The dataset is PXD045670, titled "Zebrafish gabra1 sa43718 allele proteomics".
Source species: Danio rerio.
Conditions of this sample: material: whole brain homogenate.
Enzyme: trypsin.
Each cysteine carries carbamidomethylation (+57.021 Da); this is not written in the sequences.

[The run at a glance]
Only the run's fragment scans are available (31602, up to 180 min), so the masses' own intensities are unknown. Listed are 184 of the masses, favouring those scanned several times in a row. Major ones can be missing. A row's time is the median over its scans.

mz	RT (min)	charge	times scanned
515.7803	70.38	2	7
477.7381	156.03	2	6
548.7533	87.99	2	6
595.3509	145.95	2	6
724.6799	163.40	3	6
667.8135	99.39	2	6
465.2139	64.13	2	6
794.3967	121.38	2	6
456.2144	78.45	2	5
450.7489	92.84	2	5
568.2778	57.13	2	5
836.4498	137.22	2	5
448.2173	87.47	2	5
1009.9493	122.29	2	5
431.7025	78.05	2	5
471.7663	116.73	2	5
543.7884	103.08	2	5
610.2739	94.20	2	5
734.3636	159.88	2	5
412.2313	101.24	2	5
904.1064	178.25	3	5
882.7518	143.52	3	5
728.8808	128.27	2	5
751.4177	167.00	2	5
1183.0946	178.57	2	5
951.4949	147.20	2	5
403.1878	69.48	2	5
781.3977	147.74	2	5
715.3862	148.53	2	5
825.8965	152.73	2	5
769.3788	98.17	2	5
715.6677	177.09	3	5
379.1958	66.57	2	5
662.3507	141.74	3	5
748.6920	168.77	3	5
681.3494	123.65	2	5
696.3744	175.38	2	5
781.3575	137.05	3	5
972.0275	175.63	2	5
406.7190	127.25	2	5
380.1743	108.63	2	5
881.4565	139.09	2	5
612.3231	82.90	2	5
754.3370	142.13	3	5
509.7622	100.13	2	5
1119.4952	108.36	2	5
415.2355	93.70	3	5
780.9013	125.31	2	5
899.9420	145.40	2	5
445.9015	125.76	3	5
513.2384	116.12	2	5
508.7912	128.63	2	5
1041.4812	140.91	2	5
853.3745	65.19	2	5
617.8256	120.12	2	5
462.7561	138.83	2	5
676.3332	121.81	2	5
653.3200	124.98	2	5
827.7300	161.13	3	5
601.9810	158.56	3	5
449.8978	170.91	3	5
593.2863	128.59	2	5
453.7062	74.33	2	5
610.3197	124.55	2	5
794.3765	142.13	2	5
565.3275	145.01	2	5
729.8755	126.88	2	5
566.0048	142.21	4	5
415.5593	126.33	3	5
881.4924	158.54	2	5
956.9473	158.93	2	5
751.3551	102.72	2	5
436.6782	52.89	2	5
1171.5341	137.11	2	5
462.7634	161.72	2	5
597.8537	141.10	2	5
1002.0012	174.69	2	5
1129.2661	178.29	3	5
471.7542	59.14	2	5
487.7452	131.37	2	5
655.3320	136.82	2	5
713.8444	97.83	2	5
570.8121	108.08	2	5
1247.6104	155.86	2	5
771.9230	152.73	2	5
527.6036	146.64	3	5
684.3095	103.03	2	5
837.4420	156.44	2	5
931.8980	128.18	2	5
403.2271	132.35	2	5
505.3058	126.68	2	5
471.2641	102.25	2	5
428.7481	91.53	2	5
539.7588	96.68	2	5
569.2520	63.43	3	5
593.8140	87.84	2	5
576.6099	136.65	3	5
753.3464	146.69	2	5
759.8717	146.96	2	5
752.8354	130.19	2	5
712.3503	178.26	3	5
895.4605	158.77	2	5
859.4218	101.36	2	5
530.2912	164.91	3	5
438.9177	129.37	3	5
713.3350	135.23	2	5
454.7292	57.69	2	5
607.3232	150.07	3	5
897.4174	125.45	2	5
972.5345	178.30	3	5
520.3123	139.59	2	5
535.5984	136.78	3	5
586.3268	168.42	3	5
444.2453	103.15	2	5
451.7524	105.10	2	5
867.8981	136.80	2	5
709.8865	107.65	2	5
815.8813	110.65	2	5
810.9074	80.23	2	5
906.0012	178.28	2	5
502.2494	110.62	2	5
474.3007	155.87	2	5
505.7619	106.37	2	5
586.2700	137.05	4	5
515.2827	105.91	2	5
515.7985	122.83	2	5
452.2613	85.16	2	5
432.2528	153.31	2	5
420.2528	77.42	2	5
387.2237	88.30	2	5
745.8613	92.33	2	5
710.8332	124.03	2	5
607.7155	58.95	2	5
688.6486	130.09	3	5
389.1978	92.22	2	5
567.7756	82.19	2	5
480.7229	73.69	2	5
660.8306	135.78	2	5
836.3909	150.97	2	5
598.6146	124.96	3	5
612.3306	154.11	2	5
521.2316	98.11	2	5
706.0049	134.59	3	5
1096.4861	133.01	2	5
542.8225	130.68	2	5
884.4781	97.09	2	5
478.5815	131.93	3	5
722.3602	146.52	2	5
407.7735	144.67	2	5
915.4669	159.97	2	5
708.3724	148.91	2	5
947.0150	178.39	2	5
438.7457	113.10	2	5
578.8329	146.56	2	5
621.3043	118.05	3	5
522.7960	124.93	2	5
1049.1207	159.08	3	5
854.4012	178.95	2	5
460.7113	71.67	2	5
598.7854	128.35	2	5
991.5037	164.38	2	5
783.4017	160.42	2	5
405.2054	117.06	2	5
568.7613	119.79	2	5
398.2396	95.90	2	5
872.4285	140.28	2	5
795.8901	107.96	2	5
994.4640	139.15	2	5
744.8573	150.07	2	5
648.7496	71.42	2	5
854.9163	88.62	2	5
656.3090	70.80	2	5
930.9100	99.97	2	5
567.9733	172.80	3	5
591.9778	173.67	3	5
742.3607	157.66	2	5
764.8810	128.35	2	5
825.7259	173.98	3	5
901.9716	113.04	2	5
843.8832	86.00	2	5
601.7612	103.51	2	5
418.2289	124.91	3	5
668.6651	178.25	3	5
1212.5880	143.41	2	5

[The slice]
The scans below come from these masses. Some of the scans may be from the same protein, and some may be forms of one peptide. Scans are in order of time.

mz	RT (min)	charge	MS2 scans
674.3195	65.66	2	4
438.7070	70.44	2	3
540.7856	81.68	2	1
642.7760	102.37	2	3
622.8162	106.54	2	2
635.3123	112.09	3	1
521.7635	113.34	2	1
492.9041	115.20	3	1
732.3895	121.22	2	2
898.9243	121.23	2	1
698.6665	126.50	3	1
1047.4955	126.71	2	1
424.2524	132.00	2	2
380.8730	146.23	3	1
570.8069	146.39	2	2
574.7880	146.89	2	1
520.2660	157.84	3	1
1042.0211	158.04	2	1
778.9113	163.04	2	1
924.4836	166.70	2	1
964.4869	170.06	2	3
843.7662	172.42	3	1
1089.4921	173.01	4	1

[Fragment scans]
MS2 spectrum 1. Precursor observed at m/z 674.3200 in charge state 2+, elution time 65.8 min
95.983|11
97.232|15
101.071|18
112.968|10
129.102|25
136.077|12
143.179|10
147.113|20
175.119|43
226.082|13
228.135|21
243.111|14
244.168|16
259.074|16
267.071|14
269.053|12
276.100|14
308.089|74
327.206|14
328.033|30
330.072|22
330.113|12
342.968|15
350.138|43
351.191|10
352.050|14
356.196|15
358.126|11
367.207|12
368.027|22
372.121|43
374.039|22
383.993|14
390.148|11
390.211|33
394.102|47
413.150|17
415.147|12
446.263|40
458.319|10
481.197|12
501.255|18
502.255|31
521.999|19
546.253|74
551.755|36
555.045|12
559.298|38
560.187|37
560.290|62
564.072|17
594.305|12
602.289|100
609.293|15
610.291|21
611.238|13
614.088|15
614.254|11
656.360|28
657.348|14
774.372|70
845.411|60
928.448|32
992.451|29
Fragment annotation:
m/z 175.119: y1
m/z 390.211: y3
m/z 602.289: y5
m/z 774.372: y7
m/z 845.411: y8
m/z 992.451: y9
m/z 228.135: b2
m/z 356.196: b3
m/z 928.448: y9-64
m/z 551.755: y10-18^2
m/z 390.148: internal-NQM(ox)
m/z 101.071: imm Q
Peptide: INQM(ox)ATAPDSQR, probability 99%
Source protein: Structural maintenance of chromosomes protein (smc3, Q803N2)

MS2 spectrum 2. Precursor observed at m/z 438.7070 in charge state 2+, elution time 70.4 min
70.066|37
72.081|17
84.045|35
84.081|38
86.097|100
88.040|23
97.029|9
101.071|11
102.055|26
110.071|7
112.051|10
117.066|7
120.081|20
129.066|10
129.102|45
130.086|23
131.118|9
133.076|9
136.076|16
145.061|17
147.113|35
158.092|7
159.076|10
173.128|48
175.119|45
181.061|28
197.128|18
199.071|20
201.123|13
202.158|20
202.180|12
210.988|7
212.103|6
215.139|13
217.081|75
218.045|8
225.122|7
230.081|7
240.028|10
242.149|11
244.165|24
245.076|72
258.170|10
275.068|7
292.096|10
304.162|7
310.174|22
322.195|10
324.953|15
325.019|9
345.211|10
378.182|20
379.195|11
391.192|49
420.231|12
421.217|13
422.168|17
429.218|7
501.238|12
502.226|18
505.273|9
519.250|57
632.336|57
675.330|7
Fragment annotation:
m/z 175.119: y1
m/z 304.162: y2
m/z 391.192: y3
m/z 519.250: y4
m/z 632.336: y5
m/z 245.076: b2
m/z 158.092: y1-17
m/z 501.238: y4-18
m/z 502.226: y4-17
m/z 88.040: a1
m/z 217.081: a2
m/z 84.045: imm E-18
m/z 86.097: imm L/I
m/z 101.071: imm Q
m/z 102.055: imm E
Peptide: DELQSER, probability 99%
Source protein: Structural maintenance of chromosomes protein (smc3, Q803N2)

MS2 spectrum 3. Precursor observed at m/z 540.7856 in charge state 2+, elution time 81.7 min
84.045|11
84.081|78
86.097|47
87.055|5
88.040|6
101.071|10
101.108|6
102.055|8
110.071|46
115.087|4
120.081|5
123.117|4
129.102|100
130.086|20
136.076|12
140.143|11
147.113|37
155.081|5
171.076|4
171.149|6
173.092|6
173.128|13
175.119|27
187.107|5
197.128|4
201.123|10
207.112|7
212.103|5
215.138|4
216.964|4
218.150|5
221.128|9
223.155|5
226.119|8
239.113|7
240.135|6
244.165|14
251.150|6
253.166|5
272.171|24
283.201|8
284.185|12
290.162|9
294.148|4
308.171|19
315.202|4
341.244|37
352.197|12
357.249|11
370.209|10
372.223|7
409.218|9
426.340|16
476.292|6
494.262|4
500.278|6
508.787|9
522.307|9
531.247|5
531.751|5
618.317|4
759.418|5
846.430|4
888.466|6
Fragment annotation:
m/z 147.113: y1
m/z 294.148: y2
m/z 494.262: y4
m/z 129.102: y1-18
m/z 130.086: y1-17
m/z 888.466: y8-64
m/z 240.135: b2-18
m/z 101.108: a1
m/z 508.787: precursor-64^2
m/z 84.045: imm E-18
m/z 84.081: imm K-17
m/z 86.097: imm L/I
m/z 102.055: imm E
Peptide: KEESISLM(ox)K, probability 90%
Source protein: Structural maintenance of chromosomes protein (smc3, Q803N2)

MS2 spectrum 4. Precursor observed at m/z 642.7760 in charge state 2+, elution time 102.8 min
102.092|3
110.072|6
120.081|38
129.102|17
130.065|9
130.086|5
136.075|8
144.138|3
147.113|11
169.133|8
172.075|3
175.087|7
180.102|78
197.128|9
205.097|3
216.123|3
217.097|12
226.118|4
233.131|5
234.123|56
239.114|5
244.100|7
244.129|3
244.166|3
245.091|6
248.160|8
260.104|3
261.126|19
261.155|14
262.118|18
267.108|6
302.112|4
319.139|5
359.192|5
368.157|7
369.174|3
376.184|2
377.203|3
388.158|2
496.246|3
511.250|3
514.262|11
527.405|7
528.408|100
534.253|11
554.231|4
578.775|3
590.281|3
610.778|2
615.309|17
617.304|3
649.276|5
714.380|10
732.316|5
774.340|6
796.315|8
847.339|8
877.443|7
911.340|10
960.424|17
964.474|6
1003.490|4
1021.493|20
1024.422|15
Fragment annotation:
m/z 147.113: y1
m/z 261.155: y2
m/z 376.184: y3
m/z 534.253: y5
m/z 649.276: y6
m/z 796.315: y7
m/z 911.340: y8
m/z 1024.422: y9
m/z 261.126: b2
m/z 129.102: y1-18
m/z 130.086: y1-17
m/z 244.129: y2-17
m/z 732.316: y7-64
m/z 847.339: y8-64
m/z 960.424: y9-64
m/z 197.128: b2-64
m/z 233.131: a2
m/z 610.778: precursor-64^2
Peptide: LM(ox)LDM(ox)DGTDNK, probability 99%
Source protein: phosphopyruvate hydratase (eno1a, Q6IQP5)
Looks chimeric with: NFGSYVTHETK/2 at m/z 641.81, with y2 248.160, b2 262.118, b3 319.139, y3 377.203, y4 514.262, y5 615.309, y6 714.380, y7 877.443, y8 964.474, y9 1021.493

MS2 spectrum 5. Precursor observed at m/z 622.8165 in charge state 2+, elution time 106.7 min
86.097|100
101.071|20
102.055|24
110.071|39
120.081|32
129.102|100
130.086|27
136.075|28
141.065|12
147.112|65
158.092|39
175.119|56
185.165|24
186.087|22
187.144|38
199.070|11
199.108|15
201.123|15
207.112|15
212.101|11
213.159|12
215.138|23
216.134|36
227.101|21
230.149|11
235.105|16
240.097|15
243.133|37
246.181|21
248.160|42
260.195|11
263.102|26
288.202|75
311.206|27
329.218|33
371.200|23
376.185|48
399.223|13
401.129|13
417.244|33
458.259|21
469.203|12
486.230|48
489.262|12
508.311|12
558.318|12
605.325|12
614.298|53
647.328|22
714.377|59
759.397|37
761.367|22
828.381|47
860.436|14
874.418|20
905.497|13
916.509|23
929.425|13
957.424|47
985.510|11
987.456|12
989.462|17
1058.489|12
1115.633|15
Fragment annotation:
m/z 175.119: y1
m/z 288.202: y2
m/z 417.244: y3
m/z 759.397: y6
m/z 874.418: y7
m/z 371.200: b3
m/z 486.230: b4
m/z 828.381: b7
m/z 957.424: b8
m/z 158.092: y1-17
m/z 469.203: b4-17
m/z 929.425: a8
m/z 614.298: precursor-17^2
m/z 86.097: imm L/I
m/z 102.055: imm E
Peptide: RVDDLNDEIR, probability 99%
Source protein: Structural maintenance of chromosomes protein (smc3, Q803N2)

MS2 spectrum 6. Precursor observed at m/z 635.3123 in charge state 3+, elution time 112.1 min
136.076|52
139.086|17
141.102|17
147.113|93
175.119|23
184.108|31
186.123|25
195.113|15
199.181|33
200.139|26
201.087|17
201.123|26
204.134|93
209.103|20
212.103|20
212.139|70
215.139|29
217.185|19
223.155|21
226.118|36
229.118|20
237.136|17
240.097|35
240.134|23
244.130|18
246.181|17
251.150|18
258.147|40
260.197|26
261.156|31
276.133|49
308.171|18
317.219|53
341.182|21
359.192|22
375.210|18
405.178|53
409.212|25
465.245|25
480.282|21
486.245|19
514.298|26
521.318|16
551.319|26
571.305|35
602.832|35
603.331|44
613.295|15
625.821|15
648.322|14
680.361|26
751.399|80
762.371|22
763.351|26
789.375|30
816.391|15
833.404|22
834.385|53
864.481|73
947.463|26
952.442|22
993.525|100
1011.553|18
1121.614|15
Fragment annotation:
m/z 147.113: y1
m/z 648.322: y5
m/z 763.351: y6
m/z 834.385: y7
m/z 947.463: y8
m/z 200.139: b2
m/z 571.305: b5
m/z 258.147: y2-18
Peptide: AKEELEQELADKEDEK, probability 90%
Source protein: Troponin I type 1b (Skeletal, slow) (tnni1b, Q5PR62)
Looks chimeric with: M(ox)KEIAEAYLGK/2 at m/z 634.83, with y2 204.134, y3 317.219, b3 405.178, y4 480.282, y5 551.319, y6 680.361, y7 751.399, y8 864.481, b8 952.442, y9 993.525, y10 1121.614

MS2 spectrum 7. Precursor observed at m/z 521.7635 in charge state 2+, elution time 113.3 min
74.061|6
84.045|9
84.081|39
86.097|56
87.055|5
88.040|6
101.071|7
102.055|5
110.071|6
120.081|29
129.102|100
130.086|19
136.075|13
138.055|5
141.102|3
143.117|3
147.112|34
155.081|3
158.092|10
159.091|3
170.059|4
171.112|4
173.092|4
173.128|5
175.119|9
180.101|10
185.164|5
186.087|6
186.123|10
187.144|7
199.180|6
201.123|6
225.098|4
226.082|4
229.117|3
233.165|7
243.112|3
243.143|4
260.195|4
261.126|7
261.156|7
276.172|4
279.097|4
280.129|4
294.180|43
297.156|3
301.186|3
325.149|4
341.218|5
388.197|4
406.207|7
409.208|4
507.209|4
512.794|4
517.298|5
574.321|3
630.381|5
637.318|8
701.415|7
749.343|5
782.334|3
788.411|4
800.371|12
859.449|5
Fragment annotation:
m/z 147.112: y1
m/z 294.180: y2
m/z 409.208: y3
m/z 637.318: y5
m/z 800.371: y6
m/z 243.143: b3
m/z 406.207: b4
m/z 749.343: b7
m/z 129.102: y1-18
m/z 130.086: y1-17
m/z 276.172: y2-18
m/z 388.197: b4-18
m/z 87.055: a2
m/z 507.209: internal-YDLD
m/z 84.081: imm K-17
m/z 86.097: imm L/I
m/z 88.040: imm D
m/z 120.081: imm F
m/z 136.075: imm Y
Peptide: GGKYDLDFK, probability 99%
Source protein: phosphopyruvate hydratase (eno1a, Q6IQP5)

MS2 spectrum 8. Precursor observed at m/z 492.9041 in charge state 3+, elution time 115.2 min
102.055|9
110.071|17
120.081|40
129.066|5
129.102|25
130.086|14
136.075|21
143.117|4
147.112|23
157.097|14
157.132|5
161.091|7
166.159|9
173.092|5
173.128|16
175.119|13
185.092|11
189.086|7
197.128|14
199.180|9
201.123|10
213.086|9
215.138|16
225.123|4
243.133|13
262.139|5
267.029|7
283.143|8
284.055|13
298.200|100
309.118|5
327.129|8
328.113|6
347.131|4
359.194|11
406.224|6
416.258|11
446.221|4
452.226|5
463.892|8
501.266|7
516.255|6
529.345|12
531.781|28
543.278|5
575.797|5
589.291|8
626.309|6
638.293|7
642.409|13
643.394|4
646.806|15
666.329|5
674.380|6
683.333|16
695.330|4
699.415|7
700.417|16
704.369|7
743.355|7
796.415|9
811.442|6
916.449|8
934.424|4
Fragment annotation:
m/z 147.112: y1
m/z 262.139: y2
m/z 359.194: y3
m/z 446.221: y4
m/z 531.781: y9^2
m/z 589.291: y10^2
m/z 646.806: y11^2
m/z 695.330: y12^2
m/z 463.892: y12^3
m/z 185.092: b2
m/z 129.102: y1-18
m/z 130.086: y1-17
m/z 638.293: y11-17^2
m/z 157.097: a2
m/z 328.113: internal-PDD
m/z 704.369: internal-PSRYIS
m/z 136.075: imm Y
Peptide: SPDDPSRYISPDK, probability 99%
Source protein: phosphopyruvate hydratase (eno1a, Q6IQP5)

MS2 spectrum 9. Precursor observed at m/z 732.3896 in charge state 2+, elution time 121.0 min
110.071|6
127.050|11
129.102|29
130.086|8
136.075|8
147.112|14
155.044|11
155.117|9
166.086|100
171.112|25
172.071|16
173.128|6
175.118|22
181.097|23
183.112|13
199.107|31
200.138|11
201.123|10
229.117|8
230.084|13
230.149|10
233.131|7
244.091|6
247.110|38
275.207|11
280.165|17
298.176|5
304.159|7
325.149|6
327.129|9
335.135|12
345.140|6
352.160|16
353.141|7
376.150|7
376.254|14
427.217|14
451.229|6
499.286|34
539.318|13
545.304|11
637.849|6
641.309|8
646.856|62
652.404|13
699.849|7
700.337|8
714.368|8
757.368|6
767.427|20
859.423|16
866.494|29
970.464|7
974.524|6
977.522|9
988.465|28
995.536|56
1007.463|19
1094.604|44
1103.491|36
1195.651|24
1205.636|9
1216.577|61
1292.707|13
Fragment annotation:
m/z 147.112: y1
m/z 275.207: y2
m/z 376.254: y3
m/z 539.318: y4
m/z 652.404: y5
m/z 767.427: y6
m/z 866.494: y7
m/z 995.536: y8
m/z 1094.604: y9
m/z 1195.651: y10
m/z 1292.707: y11
m/z 646.856: y11^2
m/z 172.071: b2
m/z 129.102: y1-18
m/z 130.086: y1-17
m/z 977.522: y8-18
m/z 637.849: y11-18^2
m/z 155.044: b2-17
m/z 352.160: b4-18
m/z 353.141: b4-17
m/z 451.229: b5-18
m/z 280.165: internal-PTV-18
m/z 298.176: internal-PTV
m/z 427.217: internal-PTVE
m/z 641.309: internal-PTVEVD
m/z 136.075: imm Y
Peptide: GNPTVEVDLYTKK, probability 99%
Source protein: phosphopyruvate hydratase (eno1a, Q6IQP5)

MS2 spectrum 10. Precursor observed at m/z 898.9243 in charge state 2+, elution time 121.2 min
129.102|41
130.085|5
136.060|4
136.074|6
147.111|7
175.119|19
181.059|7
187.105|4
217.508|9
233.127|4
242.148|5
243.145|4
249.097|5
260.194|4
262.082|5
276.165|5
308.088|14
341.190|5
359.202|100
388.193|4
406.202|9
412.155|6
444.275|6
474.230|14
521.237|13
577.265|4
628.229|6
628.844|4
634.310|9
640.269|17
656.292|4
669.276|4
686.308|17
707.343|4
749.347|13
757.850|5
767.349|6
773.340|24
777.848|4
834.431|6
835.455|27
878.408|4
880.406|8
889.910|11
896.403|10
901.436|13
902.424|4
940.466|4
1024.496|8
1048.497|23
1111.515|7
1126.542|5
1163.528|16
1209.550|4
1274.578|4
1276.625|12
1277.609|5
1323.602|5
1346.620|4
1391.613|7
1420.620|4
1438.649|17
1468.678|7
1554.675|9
Compared with scan 7, this peptide measures about 754.32 Da heavier. The peaks in common include scan 7's b3, b4 and b7. Moved by the same mass: scan 7's y1 to 901.436 (y8 here), y2 to 1048.497 (y9 here), y3 to 1163.528 (y10 here).
Fragment annotation:
m/z 175.119: y1
m/z 359.202: y3
m/z 474.230: y4
m/z 686.308: y6
m/z 773.340: y7
m/z 901.436: y8
m/z 1048.497: y9
m/z 1163.528: y10
m/z 1276.625: y11
m/z 777.848: y13^2
m/z 243.145: b3
m/z 406.202: b4
m/z 521.237: b5
m/z 634.310: b6
m/z 749.347: b7
m/z 896.403: b8
m/z 1024.496: b9
m/z 1323.602: b12
m/z 1438.649: b13
m/z 341.190: y3-18
m/z 669.276: y6-17
m/z 388.193: b4-18
m/z 878.408: b8-18
m/z 1420.620: b13-18
m/z 889.910: precursor-18^2
m/z 136.074: imm Y
Peptide: GGKYDLDFKSPDDPSR, probability 99%
Source protein: phosphopyruvate hydratase (eno1a, Q6IQP5)

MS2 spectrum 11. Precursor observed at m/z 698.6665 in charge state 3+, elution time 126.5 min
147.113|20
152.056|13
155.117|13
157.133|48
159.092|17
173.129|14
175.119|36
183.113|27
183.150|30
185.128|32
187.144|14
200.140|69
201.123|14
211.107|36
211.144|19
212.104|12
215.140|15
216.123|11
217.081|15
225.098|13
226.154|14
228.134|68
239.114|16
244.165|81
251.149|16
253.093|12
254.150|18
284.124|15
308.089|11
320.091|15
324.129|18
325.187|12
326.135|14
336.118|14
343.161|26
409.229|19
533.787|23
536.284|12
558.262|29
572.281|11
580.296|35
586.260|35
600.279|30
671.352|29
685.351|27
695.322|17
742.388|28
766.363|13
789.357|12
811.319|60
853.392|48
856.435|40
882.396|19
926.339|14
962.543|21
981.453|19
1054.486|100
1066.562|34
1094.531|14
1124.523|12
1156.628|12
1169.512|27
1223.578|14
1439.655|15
Fragment annotation:
m/z 175.119: y1
m/z 409.229: y3
m/z 580.296: y5
m/z 695.322: y6
m/z 766.363: y7
m/z 853.392: y8
m/z 981.453: y9
m/z 1094.531: y10
m/z 1223.578: y11
m/z 1439.655: y13
m/z 185.128: b2
m/z 157.133: a2
Peptide: ALVGNEASEELQSADGNPHR, probability 99%
Source protein: Mannose-6-phosphate isomerase (mpi, Q3ZB95)

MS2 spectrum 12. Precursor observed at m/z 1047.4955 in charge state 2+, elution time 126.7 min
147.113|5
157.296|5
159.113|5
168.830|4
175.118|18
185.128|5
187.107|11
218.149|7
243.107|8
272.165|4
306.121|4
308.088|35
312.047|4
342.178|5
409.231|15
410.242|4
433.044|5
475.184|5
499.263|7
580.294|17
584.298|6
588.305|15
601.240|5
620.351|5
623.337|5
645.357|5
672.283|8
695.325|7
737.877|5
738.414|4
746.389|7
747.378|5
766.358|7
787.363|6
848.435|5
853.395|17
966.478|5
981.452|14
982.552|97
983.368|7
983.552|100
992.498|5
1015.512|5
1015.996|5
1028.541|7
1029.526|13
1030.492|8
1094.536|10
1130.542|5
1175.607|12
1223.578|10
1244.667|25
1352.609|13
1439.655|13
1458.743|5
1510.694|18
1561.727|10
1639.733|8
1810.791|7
Same neutral mass as scan 11, in a different charge state and at about the same time. Shared peaks include scan 11's y5, y6, y7, y8, y9, y10, y11 and y13.
Fragment annotation:
m/z 175.118: y1
m/z 409.231: y3
m/z 580.294: y5
m/z 695.325: y6
m/z 766.358: y7
m/z 853.395: y8
m/z 981.452: y9
m/z 1094.536: y10
m/z 1223.578: y11
m/z 1352.609: y12
m/z 1439.655: y13
m/z 1510.694: y14
m/z 1639.733: y15
m/z 1810.791: y17
m/z 185.128: b2
m/z 584.298: b6
Peptide: ALVGNEASEELQSADGNPHR, probability 99%
Source protein: Mannose-6-phosphate isomerase (mpi, Q3ZB95)

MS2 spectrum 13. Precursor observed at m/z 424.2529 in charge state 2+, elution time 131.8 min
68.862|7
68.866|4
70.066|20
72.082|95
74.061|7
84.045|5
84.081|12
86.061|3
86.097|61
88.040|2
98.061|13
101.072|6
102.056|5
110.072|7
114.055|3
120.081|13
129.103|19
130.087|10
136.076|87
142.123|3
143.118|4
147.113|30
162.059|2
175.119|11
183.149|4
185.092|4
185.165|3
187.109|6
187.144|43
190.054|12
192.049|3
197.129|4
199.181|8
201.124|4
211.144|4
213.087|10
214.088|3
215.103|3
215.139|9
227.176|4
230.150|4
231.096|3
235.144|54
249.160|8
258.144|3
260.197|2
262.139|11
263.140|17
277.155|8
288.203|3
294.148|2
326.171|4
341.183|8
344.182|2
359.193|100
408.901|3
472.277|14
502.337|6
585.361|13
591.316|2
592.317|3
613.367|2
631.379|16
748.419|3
Fragment annotation:
m/z 147.113: y1
m/z 262.139: y2
m/z 359.193: y3
m/z 472.277: y4
m/z 585.361: y5
m/z 748.419: y6
m/z 263.140: b2
m/z 129.103: y1-18
m/z 130.087: y1-17
m/z 341.183: y3-18
m/z 235.144: a2
m/z 183.149: internal-LP-28
m/z 185.092: internal-PD-28
m/z 199.181: internal-LL-28
m/z 211.144: internal-LP
m/z 213.087: internal-PD
m/z 227.176: internal-LL
m/z 249.160: internal-YL-28
m/z 277.155: internal-YL
m/z 326.171: internal-LPD
m/z 70.066: imm P
m/z 72.082: imm V
m/z 84.081: imm K-17
m/z 86.097: imm L/I
m/z 88.040: imm D
m/z 136.076: imm Y
m/z 214.088: internal-PD M+1
Peptide: VYLLPDK, probability 90%
Source protein: Synaptotagmin-1a isoform X1 (syt1a, A0AC58J6B9)

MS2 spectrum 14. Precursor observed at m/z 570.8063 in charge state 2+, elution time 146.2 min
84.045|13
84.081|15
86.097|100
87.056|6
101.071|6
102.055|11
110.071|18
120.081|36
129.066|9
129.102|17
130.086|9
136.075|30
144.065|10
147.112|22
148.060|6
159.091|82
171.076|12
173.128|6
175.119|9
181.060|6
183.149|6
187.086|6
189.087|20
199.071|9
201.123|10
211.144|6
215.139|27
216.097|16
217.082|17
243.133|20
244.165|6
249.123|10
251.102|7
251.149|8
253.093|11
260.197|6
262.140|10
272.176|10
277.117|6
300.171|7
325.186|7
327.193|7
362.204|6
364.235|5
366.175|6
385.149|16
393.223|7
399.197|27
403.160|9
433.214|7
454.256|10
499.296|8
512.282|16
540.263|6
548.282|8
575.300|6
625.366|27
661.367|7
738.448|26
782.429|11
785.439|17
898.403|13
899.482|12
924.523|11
Fragment annotation:
m/z 147.112: y1
m/z 262.140: y2
m/z 399.197: y3
m/z 512.282: y4
m/z 625.366: y5
m/z 738.448: y6
m/z 924.523: y7
m/z 217.082: b2
m/z 403.160: b3
m/z 129.102: y1-18
m/z 130.086: y1-17
m/z 454.256: y7-17^2
m/z 199.071: b2-18
m/z 385.149: b3-18
m/z 189.087: a2
m/z 251.149: internal-IH
m/z 253.093: internal-HD
m/z 272.176: internal-WL-28
m/z 300.171: internal-WL
m/z 364.235: internal-IIH
m/z 366.175: internal-IHD
m/z 84.081: imm K-17
m/z 86.097: imm L/I
m/z 110.071: imm H
m/z 159.091: imm W
Peptide: DTWLIIHDK, probability 99%
Source protein: Cytochrome b5 type B (cyb5b, Q6NY41)

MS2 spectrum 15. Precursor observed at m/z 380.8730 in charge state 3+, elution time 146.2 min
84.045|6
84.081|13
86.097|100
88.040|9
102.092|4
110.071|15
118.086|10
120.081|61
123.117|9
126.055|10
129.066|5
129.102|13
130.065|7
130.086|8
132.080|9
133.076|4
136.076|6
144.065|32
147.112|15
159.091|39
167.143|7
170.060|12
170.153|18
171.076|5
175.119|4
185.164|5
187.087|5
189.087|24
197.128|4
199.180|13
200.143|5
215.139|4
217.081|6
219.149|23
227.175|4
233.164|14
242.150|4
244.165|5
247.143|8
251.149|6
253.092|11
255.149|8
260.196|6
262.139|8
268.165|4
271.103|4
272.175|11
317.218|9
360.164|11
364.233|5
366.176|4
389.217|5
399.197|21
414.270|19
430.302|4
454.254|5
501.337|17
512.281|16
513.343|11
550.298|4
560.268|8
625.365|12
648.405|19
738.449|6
The same neutral mass as scan 14, at another charge and at about the same time. The peaks in common include scan 14's b2, y1, y2, y3, y4, y5 and y6.
Fragment annotation:
m/z 147.112: y1
m/z 262.139: y2
m/z 399.197: y3
m/z 512.281: y4
m/z 625.365: y5
m/z 738.449: y6
m/z 217.081: b2
m/z 129.102: y1-18
m/z 130.086: y1-17
m/z 454.254: y7-17^2
m/z 88.040: a1
m/z 189.087: a2
m/z 364.233: internal-IIH
m/z 366.176: internal-IHD
m/z 84.081: imm K-17
m/z 86.097: imm L/I
m/z 110.071: imm H
m/z 159.091: imm W
Peptide: DTWLIIHDK, probability 99%
Source protein: Cytochrome b5 type B (cyb5b, Q6NY41)

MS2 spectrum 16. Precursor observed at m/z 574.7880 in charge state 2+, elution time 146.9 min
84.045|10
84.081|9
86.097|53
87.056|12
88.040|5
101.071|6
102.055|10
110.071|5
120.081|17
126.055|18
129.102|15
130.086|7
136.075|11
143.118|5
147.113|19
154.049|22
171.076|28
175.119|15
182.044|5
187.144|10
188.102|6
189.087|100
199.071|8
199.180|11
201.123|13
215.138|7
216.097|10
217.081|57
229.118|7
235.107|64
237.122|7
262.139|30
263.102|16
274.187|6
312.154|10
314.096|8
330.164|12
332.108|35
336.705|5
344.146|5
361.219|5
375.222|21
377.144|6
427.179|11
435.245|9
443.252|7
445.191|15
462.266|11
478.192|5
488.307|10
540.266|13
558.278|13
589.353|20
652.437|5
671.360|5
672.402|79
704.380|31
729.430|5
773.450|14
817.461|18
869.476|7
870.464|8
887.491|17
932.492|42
Fragment annotation:
m/z 147.113: y1
m/z 262.139: y2
m/z 375.222: y3
m/z 488.307: y4
m/z 589.353: y5
m/z 704.380: y6
m/z 817.461: y7
m/z 932.492: y8
m/z 217.081: b2
m/z 332.108: b3
m/z 445.191: b4
m/z 129.102: y1-18
m/z 130.086: y1-17
m/z 199.071: b2-18
m/z 314.096: b3-18
m/z 427.179: b4-18
m/z 189.087: a2
m/z 187.144: internal-TL-28
m/z 201.123: internal-DL-28
m/z 215.138: internal-TL
m/z 229.118: internal-DL
m/z 312.154: internal-LDT-18
m/z 330.164: internal-LDT
m/z 344.146: internal-DLD
m/z 443.252: internal-LDTL
m/z 84.045: imm E-18
m/z 84.081: imm K-17
m/z 86.097: imm L/I
m/z 88.040: imm D
m/z 102.055: imm E
Peptide: SEDLDTLIDK, probability 99%
Source protein: Structural maintenance of chromosomes protein (smc3, Q803N2)
Looks chimeric with: DFNTPLTVSR/2 at m/z 575.30, with y1 175.119, b2 263.102, y3 361.219, b3 377.144, y4 462.266, b4 478.192, y6 672.402, y7 773.450, y8 887.491

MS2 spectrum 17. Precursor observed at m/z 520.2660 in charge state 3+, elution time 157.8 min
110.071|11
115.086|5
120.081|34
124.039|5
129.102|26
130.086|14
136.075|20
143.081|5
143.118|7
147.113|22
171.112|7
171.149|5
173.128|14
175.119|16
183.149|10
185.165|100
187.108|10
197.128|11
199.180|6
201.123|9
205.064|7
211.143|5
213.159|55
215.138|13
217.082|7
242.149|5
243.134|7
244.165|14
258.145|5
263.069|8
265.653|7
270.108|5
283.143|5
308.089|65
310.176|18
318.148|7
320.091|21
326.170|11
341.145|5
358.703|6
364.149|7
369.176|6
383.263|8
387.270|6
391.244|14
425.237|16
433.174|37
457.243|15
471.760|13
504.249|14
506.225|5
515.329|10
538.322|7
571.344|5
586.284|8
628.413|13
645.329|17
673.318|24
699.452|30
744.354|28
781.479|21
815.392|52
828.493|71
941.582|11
Fragment annotation:
m/z 147.113: y1
m/z 310.176: y2
m/z 457.243: y3
m/z 586.284: y4
m/z 673.318: y5
m/z 744.354: y6
m/z 815.392: y7
m/z 213.159: b2
m/z 383.263: b4
m/z 645.329: b6
m/z 129.102: y1-18
m/z 130.086: y1-17
m/z 185.165: a2
m/z 242.149: internal-VAA
m/z 318.148: internal-IGM(ox)
m/z 320.091: internal-GM(ox)D
m/z 364.149: internal-SEF
m/z 433.174: internal-IGM(ox)D
m/z 120.081: imm F
m/z 136.075: imm Y
Peptide: IVIGM(ox)DVAASEFYK, probability 99%
Source protein: phosphopyruvate hydratase (eno1a, Q6IQP5)
Looks chimeric with: VLEALQVLR/2 at m/z 520.83, with y1 175.119, y3 387.270, y4 515.329, y5 628.413, y6 699.452, y7 828.493, y8 941.582

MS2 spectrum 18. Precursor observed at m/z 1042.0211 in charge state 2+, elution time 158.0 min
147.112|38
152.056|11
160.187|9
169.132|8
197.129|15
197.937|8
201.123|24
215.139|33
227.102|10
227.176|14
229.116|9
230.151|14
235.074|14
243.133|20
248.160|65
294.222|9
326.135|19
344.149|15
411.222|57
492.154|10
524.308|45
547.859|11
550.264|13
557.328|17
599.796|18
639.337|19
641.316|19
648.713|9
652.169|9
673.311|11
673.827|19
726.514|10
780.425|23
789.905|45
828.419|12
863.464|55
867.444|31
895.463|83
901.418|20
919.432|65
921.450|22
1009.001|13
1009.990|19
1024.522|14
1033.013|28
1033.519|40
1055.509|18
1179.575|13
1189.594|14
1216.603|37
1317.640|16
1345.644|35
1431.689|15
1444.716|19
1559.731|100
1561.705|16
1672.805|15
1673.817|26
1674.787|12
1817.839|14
Fragment annotation:
m/z 147.112: y1
m/z 248.160: y2
m/z 411.222: y3
m/z 524.308: y4
m/z 639.337: y5
m/z 867.444: y7
m/z 789.905: y14^2
m/z 243.133: b2
m/z 919.432: b8
m/z 1216.603: b11
m/z 1345.644: b12
m/z 673.311: b12^2
m/z 1444.716: b13
m/z 1559.731: b14
m/z 1672.805: b15
m/z 230.151: y2-18
m/z 901.418: b8-18
m/z 550.264: b10-18^2
m/z 599.796: b11-18^2
m/z 1817.839: b16-18
m/z 215.139: a2
m/z 1317.640: a12
m/z 1033.013: precursor-18^2
m/z 1033.519: precursor-17^2
m/z 201.123: internal-TV
m/z 229.116: internal-VE
m/z 641.316: internal-PTVEVD
m/z 1673.817: b15 M+1
Peptide: EIFDSRGNPTVEVDLYTK, probability 99%
Source protein: phosphopyruvate hydratase (eno1a, Q6IQP5)

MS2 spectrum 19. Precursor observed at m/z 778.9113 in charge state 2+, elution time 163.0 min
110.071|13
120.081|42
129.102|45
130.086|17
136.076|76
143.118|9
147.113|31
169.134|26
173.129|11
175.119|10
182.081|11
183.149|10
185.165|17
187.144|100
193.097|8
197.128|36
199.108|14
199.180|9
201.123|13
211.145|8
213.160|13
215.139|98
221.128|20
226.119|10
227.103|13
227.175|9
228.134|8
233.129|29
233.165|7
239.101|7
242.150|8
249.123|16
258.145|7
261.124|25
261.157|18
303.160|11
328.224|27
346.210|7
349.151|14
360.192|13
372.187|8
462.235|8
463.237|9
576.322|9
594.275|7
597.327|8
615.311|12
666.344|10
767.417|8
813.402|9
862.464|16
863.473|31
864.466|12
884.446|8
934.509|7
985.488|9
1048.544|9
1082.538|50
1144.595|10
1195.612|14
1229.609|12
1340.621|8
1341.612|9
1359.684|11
Fragment annotation:
m/z 147.113: y1
m/z 597.327: y5
m/z 813.402: y7
m/z 884.446: y8
m/z 985.488: y9
m/z 1082.538: y10
m/z 1229.609: y11
m/z 615.311: y11^2
m/z 215.139: b2
m/z 328.224: b3
m/z 129.102: y1-18
m/z 130.086: y1-17
m/z 197.128: b2-18
m/z 187.144: a2
m/z 199.108: internal-PT
m/z 199.180: internal-LL-28
m/z 227.175: internal-LL
m/z 120.081: imm F
m/z 136.076: imm Y
Peptide: TLLFPTATDTSYVK, probability 99%
Source protein: Pentraxin family member (crp2, A0A8M2BA52)

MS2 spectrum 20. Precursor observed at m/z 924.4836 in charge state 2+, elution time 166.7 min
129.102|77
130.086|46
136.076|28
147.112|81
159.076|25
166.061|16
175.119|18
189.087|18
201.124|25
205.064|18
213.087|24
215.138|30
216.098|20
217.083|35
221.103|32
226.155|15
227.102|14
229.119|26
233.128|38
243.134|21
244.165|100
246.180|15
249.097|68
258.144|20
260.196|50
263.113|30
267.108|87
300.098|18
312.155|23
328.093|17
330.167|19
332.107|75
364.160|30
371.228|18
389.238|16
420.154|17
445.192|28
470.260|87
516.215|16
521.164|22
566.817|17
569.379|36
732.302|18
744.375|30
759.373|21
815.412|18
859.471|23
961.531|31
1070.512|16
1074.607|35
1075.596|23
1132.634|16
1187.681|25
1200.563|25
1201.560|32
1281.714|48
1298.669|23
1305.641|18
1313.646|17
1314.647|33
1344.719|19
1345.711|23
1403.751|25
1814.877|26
Compared with scan 16, the neutral mass is about 699.39 Da heavier. Recurring here: that scan's b2, b3, b4 and y1. Shifted by that mass: that scan's y3 to 1074.607 (y9 here), y4 to 1187.681 (y10 here), y6 to 1403.751 (y12 here).
Fragment annotation:
m/z 147.112: y1
m/z 260.196: y2
m/z 389.238: y3
m/z 1074.607: y9
m/z 1187.681: y10
m/z 1403.751: y12
m/z 217.083: b2
m/z 332.107: b3
m/z 445.192: b4
m/z 129.102: y1-18
m/z 130.086: y1-17
m/z 371.228: y3-18
m/z 189.087: a2
m/z 312.155: internal-LDT-18
m/z 330.167: internal-LDT
Peptide: SEDLDTLIDKTEVEIK, probability 90%
Source protein: Structural maintenance of chromosomes protein (smc3, Q803N2)

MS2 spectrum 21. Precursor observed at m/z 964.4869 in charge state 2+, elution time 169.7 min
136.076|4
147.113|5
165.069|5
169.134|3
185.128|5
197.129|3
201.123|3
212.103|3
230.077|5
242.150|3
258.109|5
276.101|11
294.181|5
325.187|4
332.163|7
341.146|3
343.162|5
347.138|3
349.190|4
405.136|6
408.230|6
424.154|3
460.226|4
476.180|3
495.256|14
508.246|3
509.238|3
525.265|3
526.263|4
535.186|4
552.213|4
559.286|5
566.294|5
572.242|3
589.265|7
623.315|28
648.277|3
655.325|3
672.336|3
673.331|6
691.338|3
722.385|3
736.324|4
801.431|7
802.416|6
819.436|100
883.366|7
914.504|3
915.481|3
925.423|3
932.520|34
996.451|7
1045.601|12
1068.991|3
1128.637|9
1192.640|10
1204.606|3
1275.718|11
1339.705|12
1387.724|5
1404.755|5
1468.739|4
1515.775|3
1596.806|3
Fragment annotation:
m/z 147.113: y1
m/z 294.181: y2
m/z 495.256: y4
m/z 566.294: y5
m/z 623.315: y6
m/z 722.385: y7
m/z 819.436: y8
m/z 932.520: y9
m/z 1045.601: y10
m/z 1192.640: y11
m/z 1339.705: y12
m/z 1468.739: y13
m/z 1596.806: y14
m/z 185.128: b2
m/z 332.163: b3
m/z 460.226: b4
m/z 589.265: b5
m/z 736.324: b6
m/z 883.366: b7
m/z 996.451: b8
m/z 801.431: y8-18
m/z 802.416: y8-17
m/z 914.504: y9-18
m/z 1128.637: y11-64
m/z 1404.755: y13-64
m/z 525.265: b5-64
m/z 572.242: b5-17
m/z 672.336: b6-64
m/z 169.134: internal-PV-28
m/z 197.129: internal-PV
m/z 258.109: internal-QE
m/z 276.101: internal-M(ox)Q
m/z 325.187: internal-PVGA
m/z 347.138: internal-AM(ox)Q
m/z 424.154: internal-EFM(ox)
m/z 476.180: internal-AM(ox)QE
m/z 526.263: internal-PVGASN
m/z 552.213: internal-M(ox)QEF
Peptide: LAM(ox)QEFM(ox)ILPVGASNFK, probability 99%
Source protein: phosphopyruvate hydratase (eno1a, Q6IQP5)

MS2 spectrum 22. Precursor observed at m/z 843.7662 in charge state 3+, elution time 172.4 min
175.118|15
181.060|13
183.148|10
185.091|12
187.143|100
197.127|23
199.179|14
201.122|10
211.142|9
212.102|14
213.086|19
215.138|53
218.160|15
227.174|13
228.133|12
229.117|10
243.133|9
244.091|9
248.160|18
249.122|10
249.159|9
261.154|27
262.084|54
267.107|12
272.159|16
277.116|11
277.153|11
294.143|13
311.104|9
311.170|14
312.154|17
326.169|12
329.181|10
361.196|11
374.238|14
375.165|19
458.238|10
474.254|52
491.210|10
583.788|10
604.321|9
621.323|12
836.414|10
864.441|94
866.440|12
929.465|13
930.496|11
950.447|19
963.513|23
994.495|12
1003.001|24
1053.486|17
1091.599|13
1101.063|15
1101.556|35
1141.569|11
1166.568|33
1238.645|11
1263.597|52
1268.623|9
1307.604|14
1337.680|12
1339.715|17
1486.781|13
Fragment annotation:
m/z 261.154: y3
m/z 374.238: y4
m/z 604.321: y6
m/z 864.441: y8
m/z 963.513: y9
m/z 1091.599: y10
m/z 1339.715: y12
m/z 1486.781: y13
m/z 929.465: y16^2
m/z 1003.001: y17^2
m/z 1101.063: y19^2
m/z 215.138: b2
m/z 329.181: b3
m/z 994.495: y17-17^2
m/z 197.127: b2-18
m/z 311.170: b3-18
m/z 312.154: b3-17
m/z 187.143: a2
m/z 212.102: internal-NP
m/z 228.133: internal-LN
m/z 243.133: internal-EL
m/z 244.091: internal-NE
m/z 249.122: internal-FT
m/z 458.238: internal-NPVF
m/z 491.210: internal-PYTE
m/z 1101.556: y19^2 M+1
Peptide: TLNPVFNEQFTFKVPYTELGGK, probability 90%
Source protein: Synaptotagmin-1a isoform X1 (syt1a, A0AC58J6B9)

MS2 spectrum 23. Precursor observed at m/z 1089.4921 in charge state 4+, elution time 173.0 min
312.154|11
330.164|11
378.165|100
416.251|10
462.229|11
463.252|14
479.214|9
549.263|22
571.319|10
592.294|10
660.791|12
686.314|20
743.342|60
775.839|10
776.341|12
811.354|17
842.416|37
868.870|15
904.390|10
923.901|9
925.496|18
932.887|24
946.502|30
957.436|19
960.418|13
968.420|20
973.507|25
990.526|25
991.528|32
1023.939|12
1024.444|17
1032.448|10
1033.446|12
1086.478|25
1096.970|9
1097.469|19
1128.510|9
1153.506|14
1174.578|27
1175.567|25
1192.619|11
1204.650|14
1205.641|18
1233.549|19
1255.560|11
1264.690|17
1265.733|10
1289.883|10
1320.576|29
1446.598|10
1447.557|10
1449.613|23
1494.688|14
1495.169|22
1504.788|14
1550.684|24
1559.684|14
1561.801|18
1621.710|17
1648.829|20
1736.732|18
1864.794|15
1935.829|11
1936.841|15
Fragment annotation:
m/z 462.229: y4
m/z 549.263: y5
m/z 686.314: y6
m/z 743.342: y7
m/z 842.416: y8
m/z 957.436: y9
m/z 1086.478: y10
m/z 1233.549: y11
m/z 1320.576: y12
m/z 660.791: y12^2
m/z 1449.613: y13
m/z 1550.684: y14
m/z 775.839: y14^2
m/z 1621.710: y15
m/z 811.354: y15^2
m/z 1736.732: y16
m/z 868.870: y16^2
m/z 904.390: y17^2
m/z 1864.794: y18
m/z 932.887: y18^2
m/z 1935.829: y19
m/z 968.420: y19^2
m/z 1032.448: y20^2
m/z 1096.970: y21^2
m/z 1153.506: y22^2
m/z 378.165: b3
m/z 592.294: b5
m/z 1936.841: b17
m/z 923.901: y18-18^2
m/z 1023.939: y20-17^2
m/z 312.154: internal-DIT-18
m/z 330.164: internal-DIT
m/z 776.341: y14^2 M+1
m/z 1024.444: y20-17^2 M+1
m/z 1097.469: y21^2 M+1
Peptide: VYDITSFM(ox)EEHPGGEEVLLEQAGADATESFEDVGHSTDAR, probability 90%
Source protein: Cytochrome b5 type B (cyb5b, Q6NY41)

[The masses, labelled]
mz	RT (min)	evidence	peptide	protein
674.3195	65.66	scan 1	INQM(ox)ATAPDSQR	smc3
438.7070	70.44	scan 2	DELQSER	smc3
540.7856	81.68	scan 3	KEESISLM(ox)K	smc3
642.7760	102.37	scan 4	LM(ox)LDM(ox)DGTDNK	eno1a
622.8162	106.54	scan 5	RVDDLNDEIR	smc3
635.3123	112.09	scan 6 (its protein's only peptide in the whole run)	AKEELEQELADKEDEK	tnni1b (rests on one peptide)
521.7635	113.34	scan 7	GGKYDLDFK	eno1a
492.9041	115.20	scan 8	SPDDPSRYISPDK	eno1a
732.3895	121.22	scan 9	GNPTVEVDLYTKK	eno1a
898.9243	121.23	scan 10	GGKYDLDFKSPDDPSR	eno1a
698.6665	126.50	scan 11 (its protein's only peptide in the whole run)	ALVGNEASEELQSADGNPHR	mpi (rests on one peptide)
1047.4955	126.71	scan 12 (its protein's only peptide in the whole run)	ALVGNEASEELQSADGNPHR	mpi (rests on one peptide)
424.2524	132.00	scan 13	VYLLPDK	syt1a
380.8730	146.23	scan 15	DTWLIIHDK	cyb5b
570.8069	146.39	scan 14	DTWLIIHDK	cyb5b
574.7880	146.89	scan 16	SEDLDTLIDK	smc3
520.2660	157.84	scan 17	IVIGM(ox)DVAASEFYK	eno1a
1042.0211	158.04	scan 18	EIFDSRGNPTVEVDLYTK	eno1a
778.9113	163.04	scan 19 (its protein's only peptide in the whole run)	TLLFPTATDTSYVK	crp2 (rests on one peptide)
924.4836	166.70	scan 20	SEDLDTLIDKTEVEIK	smc3
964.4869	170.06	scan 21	LAM(ox)QEFM(ox)ILPVGASNFK	eno1a
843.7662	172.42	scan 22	TLNPVFNEQFTFKVPYTELGGK	syt1a
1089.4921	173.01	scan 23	VYDITSFM(ox)EEHPGGEEVLLEQAGADATESFEDVGHSTDAR	cyb5b

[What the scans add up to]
- Scans 1, 2, 3, 5, 16 and 20: 6 peptides of Structural maintenance of chromosomes protein (smc3, Q803N2). These scans cover residues 144-155, 172-180, 463-469, 796-805 and 880-895 of its 1216 residues.
- Scans 4, 7, 8, 9, 10, 17, 18 and 21: 8 peptides of phosphopyruvate hydratase (eno1a, Q6IQP5). These scans cover residues 10-28, 93-103, 163-179 and 240-275 of its 432 residues.
- Scans 13 and 22: 2 peptides of Synaptotagmin-1a isoform X1 (syt1a, A0AC58J6B9). These scans cover residues 180-186 and 198-219 of its 419 residues.
- Scans 14, 15 and 23: 2 peptides of Cytochrome b5 type B (cyb5b, Q6NY41). These scans cover residues 43-91 of its 153 residues.